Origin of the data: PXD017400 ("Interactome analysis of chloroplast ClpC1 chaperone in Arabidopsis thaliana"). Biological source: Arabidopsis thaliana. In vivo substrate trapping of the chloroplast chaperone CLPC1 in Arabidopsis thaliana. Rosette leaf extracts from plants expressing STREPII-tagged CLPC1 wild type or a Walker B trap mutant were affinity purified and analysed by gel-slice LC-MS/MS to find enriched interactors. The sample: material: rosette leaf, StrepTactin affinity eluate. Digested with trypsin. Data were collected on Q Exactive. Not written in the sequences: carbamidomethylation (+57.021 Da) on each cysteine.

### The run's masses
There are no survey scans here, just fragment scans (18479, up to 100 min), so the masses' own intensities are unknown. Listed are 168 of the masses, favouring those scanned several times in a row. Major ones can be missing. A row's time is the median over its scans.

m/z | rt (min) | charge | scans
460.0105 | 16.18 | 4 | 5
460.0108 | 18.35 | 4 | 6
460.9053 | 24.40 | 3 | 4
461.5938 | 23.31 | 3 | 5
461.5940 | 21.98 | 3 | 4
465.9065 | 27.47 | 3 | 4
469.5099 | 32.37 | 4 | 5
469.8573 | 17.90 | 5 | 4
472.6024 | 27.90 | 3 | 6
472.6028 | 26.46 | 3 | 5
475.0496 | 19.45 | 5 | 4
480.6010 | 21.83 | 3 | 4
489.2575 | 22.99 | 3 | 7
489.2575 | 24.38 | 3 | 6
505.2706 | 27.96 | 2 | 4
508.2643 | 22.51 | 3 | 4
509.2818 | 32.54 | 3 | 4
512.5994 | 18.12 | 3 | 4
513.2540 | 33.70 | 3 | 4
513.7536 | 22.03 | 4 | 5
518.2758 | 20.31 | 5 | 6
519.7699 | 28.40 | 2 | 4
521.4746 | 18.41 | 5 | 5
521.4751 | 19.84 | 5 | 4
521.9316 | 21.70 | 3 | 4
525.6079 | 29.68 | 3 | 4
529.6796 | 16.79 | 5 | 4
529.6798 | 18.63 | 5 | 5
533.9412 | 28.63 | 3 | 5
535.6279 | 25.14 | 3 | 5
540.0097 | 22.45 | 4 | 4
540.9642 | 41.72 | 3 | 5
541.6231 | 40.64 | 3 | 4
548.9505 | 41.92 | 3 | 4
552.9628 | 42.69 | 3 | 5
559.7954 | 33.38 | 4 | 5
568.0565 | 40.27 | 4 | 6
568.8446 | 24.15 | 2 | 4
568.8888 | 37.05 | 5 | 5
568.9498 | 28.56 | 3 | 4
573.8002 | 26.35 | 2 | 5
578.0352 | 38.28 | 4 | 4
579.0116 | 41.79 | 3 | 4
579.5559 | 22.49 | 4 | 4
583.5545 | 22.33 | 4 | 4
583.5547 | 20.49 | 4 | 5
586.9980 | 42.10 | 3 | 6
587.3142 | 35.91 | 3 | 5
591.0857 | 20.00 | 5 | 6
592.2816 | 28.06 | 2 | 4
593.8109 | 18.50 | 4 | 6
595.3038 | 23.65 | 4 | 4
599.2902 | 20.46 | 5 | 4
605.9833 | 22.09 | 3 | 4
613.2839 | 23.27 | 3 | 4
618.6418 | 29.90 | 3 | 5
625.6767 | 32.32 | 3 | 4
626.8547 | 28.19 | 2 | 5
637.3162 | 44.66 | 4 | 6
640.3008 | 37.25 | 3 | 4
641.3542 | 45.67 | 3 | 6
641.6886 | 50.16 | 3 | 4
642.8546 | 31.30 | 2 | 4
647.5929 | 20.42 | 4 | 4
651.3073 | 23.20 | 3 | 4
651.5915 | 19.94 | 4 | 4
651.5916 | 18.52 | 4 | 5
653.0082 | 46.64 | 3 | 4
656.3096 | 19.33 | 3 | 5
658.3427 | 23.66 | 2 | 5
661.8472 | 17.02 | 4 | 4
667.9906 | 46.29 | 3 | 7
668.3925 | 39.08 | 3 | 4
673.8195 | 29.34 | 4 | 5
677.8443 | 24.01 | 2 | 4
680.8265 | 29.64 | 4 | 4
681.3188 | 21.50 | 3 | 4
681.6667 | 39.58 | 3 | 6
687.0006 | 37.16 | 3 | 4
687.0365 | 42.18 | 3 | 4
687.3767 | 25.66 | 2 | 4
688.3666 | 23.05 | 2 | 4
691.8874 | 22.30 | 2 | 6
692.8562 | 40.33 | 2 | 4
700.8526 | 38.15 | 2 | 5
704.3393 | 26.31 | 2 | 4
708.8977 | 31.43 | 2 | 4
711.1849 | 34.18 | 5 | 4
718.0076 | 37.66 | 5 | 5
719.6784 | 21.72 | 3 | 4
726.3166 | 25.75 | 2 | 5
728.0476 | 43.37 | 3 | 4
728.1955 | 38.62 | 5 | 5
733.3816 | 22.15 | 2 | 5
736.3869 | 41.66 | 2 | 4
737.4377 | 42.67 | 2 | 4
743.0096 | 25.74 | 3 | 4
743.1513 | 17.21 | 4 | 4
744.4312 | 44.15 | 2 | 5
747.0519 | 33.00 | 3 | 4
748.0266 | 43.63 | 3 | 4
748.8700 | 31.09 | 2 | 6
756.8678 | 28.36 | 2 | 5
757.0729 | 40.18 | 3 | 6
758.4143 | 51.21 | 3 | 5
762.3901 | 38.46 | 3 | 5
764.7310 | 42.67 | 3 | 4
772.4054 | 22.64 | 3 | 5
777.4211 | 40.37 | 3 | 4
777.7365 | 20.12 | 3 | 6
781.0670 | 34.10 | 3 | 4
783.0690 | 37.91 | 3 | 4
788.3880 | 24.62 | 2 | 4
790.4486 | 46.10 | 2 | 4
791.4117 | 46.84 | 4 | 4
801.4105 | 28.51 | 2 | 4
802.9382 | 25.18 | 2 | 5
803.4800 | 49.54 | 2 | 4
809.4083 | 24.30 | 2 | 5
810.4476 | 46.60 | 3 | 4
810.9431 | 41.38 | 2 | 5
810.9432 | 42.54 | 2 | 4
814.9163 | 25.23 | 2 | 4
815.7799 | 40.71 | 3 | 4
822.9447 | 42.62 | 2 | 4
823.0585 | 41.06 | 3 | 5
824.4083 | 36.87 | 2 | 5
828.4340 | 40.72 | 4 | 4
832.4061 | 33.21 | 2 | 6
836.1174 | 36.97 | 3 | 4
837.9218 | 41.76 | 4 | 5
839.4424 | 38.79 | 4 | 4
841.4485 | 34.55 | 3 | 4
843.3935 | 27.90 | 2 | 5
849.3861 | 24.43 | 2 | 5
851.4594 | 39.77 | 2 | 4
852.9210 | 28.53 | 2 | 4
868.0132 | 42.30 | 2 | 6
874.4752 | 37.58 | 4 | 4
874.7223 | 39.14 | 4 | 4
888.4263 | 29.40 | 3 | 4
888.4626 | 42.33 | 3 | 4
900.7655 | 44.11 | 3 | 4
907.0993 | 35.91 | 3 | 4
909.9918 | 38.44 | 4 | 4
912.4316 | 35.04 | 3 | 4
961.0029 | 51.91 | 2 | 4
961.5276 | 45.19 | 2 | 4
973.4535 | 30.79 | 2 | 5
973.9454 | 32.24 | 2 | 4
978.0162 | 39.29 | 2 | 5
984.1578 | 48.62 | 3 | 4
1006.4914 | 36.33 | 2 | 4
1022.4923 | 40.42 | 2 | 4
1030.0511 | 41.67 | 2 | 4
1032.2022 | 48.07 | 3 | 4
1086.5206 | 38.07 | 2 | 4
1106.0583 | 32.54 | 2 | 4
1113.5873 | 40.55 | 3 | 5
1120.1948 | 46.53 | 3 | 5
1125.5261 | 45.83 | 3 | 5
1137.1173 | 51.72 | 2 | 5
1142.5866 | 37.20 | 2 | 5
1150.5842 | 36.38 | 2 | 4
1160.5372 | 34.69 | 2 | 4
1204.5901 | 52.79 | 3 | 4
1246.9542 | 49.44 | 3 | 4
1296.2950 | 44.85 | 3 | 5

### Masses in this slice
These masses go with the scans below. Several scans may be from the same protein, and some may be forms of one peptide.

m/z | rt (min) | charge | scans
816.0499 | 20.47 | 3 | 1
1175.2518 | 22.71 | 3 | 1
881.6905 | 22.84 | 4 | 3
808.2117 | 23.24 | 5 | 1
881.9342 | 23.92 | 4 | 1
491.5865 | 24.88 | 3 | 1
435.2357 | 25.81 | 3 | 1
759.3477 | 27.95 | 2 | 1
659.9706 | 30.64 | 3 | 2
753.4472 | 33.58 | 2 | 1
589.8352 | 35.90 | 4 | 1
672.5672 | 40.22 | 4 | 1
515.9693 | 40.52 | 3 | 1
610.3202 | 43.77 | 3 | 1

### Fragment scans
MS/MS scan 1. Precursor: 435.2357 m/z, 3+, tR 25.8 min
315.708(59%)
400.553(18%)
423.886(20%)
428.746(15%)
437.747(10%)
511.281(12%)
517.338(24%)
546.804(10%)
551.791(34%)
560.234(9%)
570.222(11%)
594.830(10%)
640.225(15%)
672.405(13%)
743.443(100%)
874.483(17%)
Assignment: NPAFEDIKELK (99%)
Protein: Carotene epsilon-monooxygenase, chloroplastic (CYP97C1, Q6TBX7)
Ion assignments:
mz,ion
517.338,y4
315.708,y5++
874.483,y7
437.747,y7++
511.281,y8++
546.804,y9++
428.746,y7-H2O++
560.234,int. PAFED

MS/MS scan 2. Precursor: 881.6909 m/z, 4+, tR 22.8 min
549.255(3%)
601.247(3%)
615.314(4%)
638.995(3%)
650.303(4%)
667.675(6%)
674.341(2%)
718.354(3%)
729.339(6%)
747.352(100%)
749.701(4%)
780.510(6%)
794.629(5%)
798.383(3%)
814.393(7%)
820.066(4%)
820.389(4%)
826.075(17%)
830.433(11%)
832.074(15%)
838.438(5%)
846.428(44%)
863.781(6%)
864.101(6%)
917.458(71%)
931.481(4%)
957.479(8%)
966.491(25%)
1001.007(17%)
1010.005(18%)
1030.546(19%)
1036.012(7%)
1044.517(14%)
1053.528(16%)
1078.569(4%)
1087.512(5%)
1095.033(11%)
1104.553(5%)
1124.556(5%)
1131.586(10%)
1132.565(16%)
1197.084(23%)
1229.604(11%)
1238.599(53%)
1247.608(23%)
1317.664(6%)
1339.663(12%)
Assignment: EWKPKPVVNHNTTQGSGASSTGETLAVPTEASDK (90%)
Protein: Flocculation protein (DUF1296) (At3g07660, Q0WUY5)
Ion assignments:
mz,ion
549.255,y5
650.303,y6
747.352,y7
846.428,y8
917.458,y9
1030.546,y10
1131.586,y11
1317.664,y13
830.433,b14++
966.491,b18++
1010.005,b19++
1053.528,b20++
1132.565,b22++
1197.084,b23++
798.383,b23+++
1247.608,b24++
832.074,b24+++
1339.663,b26++
729.339,y7-H2O
957.479,b18-H2O++
1001.007,b19-H2O++
1044.517,b20-H2O++
1095.033,b21-H2O++
1238.599,b24-H2O++
601.247,int. PTEASD

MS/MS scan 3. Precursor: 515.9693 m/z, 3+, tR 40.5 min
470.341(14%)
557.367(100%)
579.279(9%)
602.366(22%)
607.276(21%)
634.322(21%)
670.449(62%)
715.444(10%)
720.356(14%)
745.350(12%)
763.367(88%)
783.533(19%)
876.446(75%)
Assignment: GVDKSFELLSLLPK (90%)
Protein: 5-methyltetrahydropteroyltriglutamate--homocysteine methyltransferase 1 (MS1, O50008)
Ion assignments:
mz,ion
470.341,y4
557.367,y5
670.449,y6
783.533,y7
634.322,b6
763.367,b7
876.446,b8
745.350,b7-H2O

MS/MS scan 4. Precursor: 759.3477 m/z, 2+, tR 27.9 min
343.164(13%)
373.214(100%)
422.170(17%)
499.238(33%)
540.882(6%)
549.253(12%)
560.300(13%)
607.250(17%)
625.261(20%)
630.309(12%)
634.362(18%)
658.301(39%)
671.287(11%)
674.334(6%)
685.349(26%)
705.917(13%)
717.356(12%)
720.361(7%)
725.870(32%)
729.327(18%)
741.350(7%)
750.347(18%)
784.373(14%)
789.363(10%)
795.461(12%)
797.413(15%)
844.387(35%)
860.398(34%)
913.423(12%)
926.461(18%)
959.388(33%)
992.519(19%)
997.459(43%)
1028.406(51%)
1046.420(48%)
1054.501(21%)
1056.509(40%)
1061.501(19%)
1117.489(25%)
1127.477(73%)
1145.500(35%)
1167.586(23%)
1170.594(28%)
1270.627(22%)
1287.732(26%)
Assignment: (pyro)-QYFVHADDSVPEK (99%)
Protein: ATP-dependent 6-phosphofructokinase 7 (PFK7, Q9C5J7)
Ion assignments:
mz,ion
674.334,y6
789.363,y7
860.398,y8
997.459,y9
499.238,y9++
422.170,b3
658.301,b5
729.327,b6
959.388,b8
1046.420,b9
1145.500,b10
1028.406,b9-H2O
1127.477,b10-H2O
1117.489,a10
750.347,parent-H2O++

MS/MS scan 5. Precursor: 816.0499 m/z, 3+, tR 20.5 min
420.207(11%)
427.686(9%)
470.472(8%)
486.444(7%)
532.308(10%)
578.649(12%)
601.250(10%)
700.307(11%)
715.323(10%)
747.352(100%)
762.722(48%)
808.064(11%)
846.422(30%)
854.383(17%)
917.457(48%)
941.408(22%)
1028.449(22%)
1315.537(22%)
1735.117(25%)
Relative to scan 2, this peptide measures about 1077.61 Da lighter. The peaks in common include that scan's y7, y8 and y9. Moved by the same mass, divided by the ion's charge: scan 2's b18++ to 427.686 (b9++ here).
Assignment: HNTTQGSGASSTGETLAVPTEASDK (90%)
Protein: Flocculation protein (DUF1296) (At3g07660, Q0WUY5)
Ion assignments:
mz,ion
420.207,y4
747.352,y7
846.422,y8
917.457,y9
854.383,b9
427.686,b9++
941.408,b10
1028.449,b11
1315.537,b14
601.250,int. PTEASD

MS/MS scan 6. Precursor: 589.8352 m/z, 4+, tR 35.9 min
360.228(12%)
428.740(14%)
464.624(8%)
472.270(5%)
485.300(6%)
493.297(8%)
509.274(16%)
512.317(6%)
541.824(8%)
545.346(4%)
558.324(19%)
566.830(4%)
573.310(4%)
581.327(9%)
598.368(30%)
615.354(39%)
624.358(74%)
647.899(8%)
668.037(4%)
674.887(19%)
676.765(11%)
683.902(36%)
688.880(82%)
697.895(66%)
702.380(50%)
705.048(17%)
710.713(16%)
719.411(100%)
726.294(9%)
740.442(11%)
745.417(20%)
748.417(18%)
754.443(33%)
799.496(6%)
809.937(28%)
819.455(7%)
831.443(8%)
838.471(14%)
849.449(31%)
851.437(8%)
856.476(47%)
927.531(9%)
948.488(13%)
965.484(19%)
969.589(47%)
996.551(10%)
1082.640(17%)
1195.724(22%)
Assignment: LLEM(ox)GYKNPVLLLHPLGGFTK (99%)
Protein: ATP sulfurylase 2 (APS2, Q43870)
Ion assignments:
mz,ion
509.274,y5
719.411,y7
856.476,y8
428.740,y8++
1082.640,y10
541.824,y10++
1195.724,y11
598.368,y11++
647.899,y12++
464.624,y13+++
927.531,y17++
710.713,y19+++
748.417,y20+++
851.437,b7
965.484,b8
819.455,b14++
702.380,y7-NH3
838.471,y8-H2O

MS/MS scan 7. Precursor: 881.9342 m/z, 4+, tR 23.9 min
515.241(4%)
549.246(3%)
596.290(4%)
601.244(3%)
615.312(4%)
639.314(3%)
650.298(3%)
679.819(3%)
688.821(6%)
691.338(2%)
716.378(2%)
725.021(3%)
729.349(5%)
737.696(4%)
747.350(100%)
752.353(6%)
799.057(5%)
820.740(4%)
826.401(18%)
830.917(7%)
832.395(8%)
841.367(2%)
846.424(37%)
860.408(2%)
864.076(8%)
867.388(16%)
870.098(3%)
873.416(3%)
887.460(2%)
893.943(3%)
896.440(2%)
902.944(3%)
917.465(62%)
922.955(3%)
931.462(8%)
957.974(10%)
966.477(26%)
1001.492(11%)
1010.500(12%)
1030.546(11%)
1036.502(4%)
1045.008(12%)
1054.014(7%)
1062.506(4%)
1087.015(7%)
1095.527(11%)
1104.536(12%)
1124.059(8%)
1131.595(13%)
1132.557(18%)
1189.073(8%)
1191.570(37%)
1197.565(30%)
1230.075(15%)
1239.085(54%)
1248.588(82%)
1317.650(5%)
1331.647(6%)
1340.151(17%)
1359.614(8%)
Assignment: EWKPKPVVN(deam)HNTTQGSGASSTGETLAVPTEASDK (40%); EWKPKPVVNHN(deam)TTQGSGASSTGETLAVPTEASDK (40%)
These differ only in where the modification sits.
Protein: Flocculation protein (DUF1296) (At3g07660, Q0WUY5), if the peptide is right
Ion assignments (top candidate):
mz,ion
549.246,y5
650.298,y6
747.350,y7
846.424,y8
917.465,y9
1030.546,y10
1131.595,y11
1317.650,y13
832.395,y17++
1132.557,y33+++
716.378,b12++
830.917,b14++
902.944,b16++
931.462,b17++
1010.500,b19++
1054.014,b20++
1104.536,b21++
1197.565,b23++
870.098,b25+++
1340.151,b26++
729.349,y7-H2O
893.943,b16-H2O++
922.955,b17-NH3++
957.974,b18-H2O++
1001.492,b19-H2O++
1045.008,b20-H2O++
1095.527,b21-H2O++
1124.059,b22-H2O++
1189.073,b23-NH3++
1239.085,b24-H2O++
1331.647,b26-NH3++
601.244,int. PTEASD

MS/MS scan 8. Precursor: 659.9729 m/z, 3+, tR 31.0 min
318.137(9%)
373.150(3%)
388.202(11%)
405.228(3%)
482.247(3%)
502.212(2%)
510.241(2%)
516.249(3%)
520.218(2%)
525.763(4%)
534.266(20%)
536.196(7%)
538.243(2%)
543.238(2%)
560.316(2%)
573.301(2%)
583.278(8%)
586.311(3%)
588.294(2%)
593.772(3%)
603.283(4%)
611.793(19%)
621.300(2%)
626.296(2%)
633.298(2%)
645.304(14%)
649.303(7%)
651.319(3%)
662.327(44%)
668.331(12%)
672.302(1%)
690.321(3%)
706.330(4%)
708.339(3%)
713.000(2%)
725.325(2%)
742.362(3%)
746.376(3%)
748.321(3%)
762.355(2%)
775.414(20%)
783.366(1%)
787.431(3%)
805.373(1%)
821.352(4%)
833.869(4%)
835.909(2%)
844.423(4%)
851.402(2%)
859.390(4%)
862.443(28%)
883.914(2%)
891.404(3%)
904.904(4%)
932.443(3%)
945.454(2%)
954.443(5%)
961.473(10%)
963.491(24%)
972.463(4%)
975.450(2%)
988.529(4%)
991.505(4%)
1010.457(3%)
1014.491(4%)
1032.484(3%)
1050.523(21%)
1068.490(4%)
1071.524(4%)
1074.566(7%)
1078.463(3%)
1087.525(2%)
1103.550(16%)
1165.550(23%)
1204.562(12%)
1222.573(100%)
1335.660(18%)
Assignment: no reliable match

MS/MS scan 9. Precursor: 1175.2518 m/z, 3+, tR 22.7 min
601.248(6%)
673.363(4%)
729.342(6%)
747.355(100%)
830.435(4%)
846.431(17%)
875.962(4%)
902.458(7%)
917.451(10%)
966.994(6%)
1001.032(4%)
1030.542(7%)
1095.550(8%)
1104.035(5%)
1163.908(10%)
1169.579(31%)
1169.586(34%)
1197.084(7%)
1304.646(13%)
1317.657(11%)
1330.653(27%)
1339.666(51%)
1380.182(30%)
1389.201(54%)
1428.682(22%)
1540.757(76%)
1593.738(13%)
Same neutral mass as scan 2, in a different charge state and at about the same time. Shared peaks include that scan's b14++, b23++, b26++, y7, y8, y9, y10 and y13.
Assignment: EWKPKPVVNHNTTQGSGASSTGETLAVPTEASDK (90%)
Protein: Flocculation protein (DUF1296) (At3g07660, Q0WUY5)
Ion assignments:
mz,ion
747.355,y7
846.431,y8
917.451,y9
1030.542,y10
1317.657,y13
1540.757,y31++
830.435,b14++
902.458,b16++
1104.035,b21++
1197.084,b23++
1339.666,b26++
1389.201,b27++
729.342,y7-H2O
1095.550,b21-NH3++
1330.653,b26-H2O++
1380.182,b27-H2O++
1169.579,parent-NH3+++
601.248,int. PTEASD

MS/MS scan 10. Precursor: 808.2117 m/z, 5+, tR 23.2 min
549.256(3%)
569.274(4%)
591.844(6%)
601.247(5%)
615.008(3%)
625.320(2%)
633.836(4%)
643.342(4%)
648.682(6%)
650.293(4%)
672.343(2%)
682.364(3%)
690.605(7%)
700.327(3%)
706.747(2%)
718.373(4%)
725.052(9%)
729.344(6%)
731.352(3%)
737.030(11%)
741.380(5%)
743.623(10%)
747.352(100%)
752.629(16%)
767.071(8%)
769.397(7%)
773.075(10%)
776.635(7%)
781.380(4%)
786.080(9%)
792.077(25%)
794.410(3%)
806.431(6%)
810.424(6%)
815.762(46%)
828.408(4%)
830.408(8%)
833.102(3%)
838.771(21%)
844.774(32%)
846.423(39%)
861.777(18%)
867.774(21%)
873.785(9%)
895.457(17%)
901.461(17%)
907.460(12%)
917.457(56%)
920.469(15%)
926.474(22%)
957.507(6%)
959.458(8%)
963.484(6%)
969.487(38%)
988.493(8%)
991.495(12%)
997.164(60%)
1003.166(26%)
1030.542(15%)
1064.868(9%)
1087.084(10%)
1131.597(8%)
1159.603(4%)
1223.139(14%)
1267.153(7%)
Against scan 2, this peptide measures about 513.29 Da heavier. The peaks in common include that scan's y5, y6, y7, y8, y9, y10 and y11. Shifted by that mass, divided by the ion's charge: scan 2's b14++ to 1087.084 (b20++ here), b18++ to 1223.139 (b24++ here), b23+++ to 969.487 (b29+++ here), b24+++ to 1003.166 (b30+++ here).
Assignment: GAGSIKEWKPKPVVNHNTTQGSGASSTGETLAVPTEASDK (99%)
Protein: Flocculation protein (DUF1296) (At3g07660, Q0WUY5)
Ion assignments:
mz,ion
549.256,y5
650.293,y6
747.352,y7
846.423,y8
917.457,y9
1030.542,y10
1131.597,y11
643.342,b7
957.507,b9
591.844,b11++
615.008,b17+++
648.682,b18+++
682.364,b19+++
1087.084,b20++
725.052,b20+++
773.075,b22+++
792.077,b23+++
1223.139,b24++
815.762,b24+++
844.774,b25+++
873.785,b26+++
907.460,b27+++
926.474,b28+++
969.487,b29+++
1003.166,b30+++
729.344,y7-H2O
828.408,y8-H2O
625.320,b7-H2O
601.247,int. PTEASD

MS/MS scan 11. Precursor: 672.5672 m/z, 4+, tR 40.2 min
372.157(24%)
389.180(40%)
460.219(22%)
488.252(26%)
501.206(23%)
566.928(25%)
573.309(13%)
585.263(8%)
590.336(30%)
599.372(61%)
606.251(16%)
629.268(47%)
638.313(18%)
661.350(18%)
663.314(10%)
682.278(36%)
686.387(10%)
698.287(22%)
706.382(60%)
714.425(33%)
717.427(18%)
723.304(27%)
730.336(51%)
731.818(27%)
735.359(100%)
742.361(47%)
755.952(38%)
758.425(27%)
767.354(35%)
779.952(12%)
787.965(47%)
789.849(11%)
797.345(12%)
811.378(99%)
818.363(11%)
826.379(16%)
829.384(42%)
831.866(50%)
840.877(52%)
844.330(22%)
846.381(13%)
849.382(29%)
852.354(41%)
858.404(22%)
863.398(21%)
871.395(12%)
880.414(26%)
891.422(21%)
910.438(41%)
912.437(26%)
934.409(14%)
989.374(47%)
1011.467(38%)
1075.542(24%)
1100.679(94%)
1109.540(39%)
Assignment: AYHEQLSVPEITNAVFEPASMMAK + an aluminium ion in place of three protons (+23.958 Da) (site open) (40%)
Protein: Tubulin alpha-5 chain (TUBA5, B9DHQ0), if the peptide is right
Ion assignments:
mz,ion
638.313,y6
735.359,y7
1011.467,y9
831.866,y15++
880.414,y16++
501.206,b4
629.268,b5
742.361,b6
829.384,b7
912.437,b16++
846.381,y8-H2O
871.395,y16-H2O++
811.378,b7-H2O
910.438,b8-H2O

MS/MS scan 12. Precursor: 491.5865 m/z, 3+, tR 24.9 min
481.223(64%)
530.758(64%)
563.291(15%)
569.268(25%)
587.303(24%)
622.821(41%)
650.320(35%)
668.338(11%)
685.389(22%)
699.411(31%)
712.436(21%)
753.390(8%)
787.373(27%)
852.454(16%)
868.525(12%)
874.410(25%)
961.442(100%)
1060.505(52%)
Assignment: DIALVSSHSAVMDK (99%)
Protein: Flocculation protein (DUF1296) (At3g07660, Q0WUY5)
Ion assignments:
mz,ion
563.291,y5
650.320,y6
787.373,y7
874.410,y8
961.442,y9
481.223,y9++
1060.505,y10
530.758,y10++
587.303,y11++
622.821,y12++

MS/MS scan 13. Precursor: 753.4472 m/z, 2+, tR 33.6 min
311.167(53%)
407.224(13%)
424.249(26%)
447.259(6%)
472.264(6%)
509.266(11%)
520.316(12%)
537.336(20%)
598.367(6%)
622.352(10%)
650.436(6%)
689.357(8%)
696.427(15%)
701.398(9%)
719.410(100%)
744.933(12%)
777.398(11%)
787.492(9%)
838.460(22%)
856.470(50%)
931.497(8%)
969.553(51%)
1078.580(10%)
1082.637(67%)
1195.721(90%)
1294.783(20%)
Relative to scan 6, the neutral mass is about 850.43 Da lighter. Shared peaks include scan 6's y5, y7, y8, y10, y11 and y11++.
Assignment: NPVLLLHPLGGFTK (99%)
Protein: ATP sulfurylase 2 (APS2, Q43870)
Ion assignments:
mz,ion
509.266,y5
622.352,y6
719.410,y7
856.470,y8
969.553,y9
1082.637,y10
1195.721,y11
598.367,y11++
1294.783,y12
696.427,y13++
311.167,b3
424.249,b4
537.336,b5
650.436,b6
787.492,b7
701.398,y7-H2O
838.460,y8-H2O
407.224,b4-NH3
520.316,b5-NH3
744.933,parent-NH3++

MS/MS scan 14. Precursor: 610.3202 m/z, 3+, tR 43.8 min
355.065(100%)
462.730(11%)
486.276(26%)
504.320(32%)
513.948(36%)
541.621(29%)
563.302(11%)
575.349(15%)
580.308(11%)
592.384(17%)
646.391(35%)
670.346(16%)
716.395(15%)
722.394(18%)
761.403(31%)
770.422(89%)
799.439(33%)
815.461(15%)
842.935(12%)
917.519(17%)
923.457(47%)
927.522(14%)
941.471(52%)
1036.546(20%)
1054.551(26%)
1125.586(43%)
Assignment: TSTPGIFAIGDVAAFPLK + an aluminium ion in place of three protons (+23.958 Da) (site open) (40%)
Protein: Monodehydroascorbate reductase, chloroplastic/mitochondrial (MDAR5, P92947), if the peptide is right
Ion assignments:
mz,ion
504.320,y4
575.349,y5
646.391,y6
941.471,y9
1054.551,y10
1125.586,y11
563.302,y11++
770.422,y15++
513.948,y15+++
923.457,y9-H2O
462.730,y9-NH3++
1036.546,y10-H2O
761.403,y15-H2O++

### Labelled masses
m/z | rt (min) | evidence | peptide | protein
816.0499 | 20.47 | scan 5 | HNTTQGSGASSTGETLAVPTEASDK | Flocculation protein (DUF1296) (Q0WUY5)
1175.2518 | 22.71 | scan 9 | EWKPKPVVNHNTTQGSGASSTGETLAVPTEASDK | Flocculation protein (DUF1296) (Q0WUY5)
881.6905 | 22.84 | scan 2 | EWKPKPVVNHNTTQGSGASSTGETLAVPTEASDK | Flocculation protein (DUF1296) (Q0WUY5)
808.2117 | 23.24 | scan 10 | GAGSIKEWKPKPVVNHNTTQGSGASSTGETLAVPTEASDK | Flocculation protein (DUF1296) (Q0WUY5)
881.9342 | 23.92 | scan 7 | EWKPKPVVN(deam)HNTTQGSGASSTGETLAVPTEASDK (only a guess) | Flocculation protein (DUF1296) (Q0WUY5), if the peptide is right
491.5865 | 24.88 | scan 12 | DIALVSSHSAVMDK | Flocculation protein (DUF1296) (Q0WUY5)
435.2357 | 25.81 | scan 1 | NPAFEDIKELK | CYP97C1
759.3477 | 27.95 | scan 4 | (pyro)-QYFVHADDSVPEK | PFK7
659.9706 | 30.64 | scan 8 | unlabelled | -
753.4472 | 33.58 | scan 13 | NPVLLLHPLGGFTK | APS2
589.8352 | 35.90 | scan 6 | LLEM(ox)GYKNPVLLLHPLGGFTK | APS2
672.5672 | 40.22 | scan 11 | AYHEQLSVPEITNAVFEPASMMAK, carrying an aluminium ion in place of three protons (+23.958 Da) at an undetermined site (only a guess) | TUBA5, if the peptide is right
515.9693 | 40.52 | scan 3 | GVDKSFELLSLLPK | MS1
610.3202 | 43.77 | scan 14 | TSTPGIFAIGDVAAFPLK with an aluminium ion in place of three protons (+23.958 Da); the site is not settled (only a guess) | MDAR5, if the peptide is right

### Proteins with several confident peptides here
- Scans 2, 5, 9, 10 and 12: 4 peptides of Flocculation protein (DUF1296) (At3g07660, Q0WUY5). These scans cover residues 138-151 and 301-340 of its 841 residues. Scan 7 may belong here too.
- Scans 6 and 13: 2 peptides of ATP sulfurylase 2 (APS2, Q43870). These scans cover residues 281-301 of its 476 residues.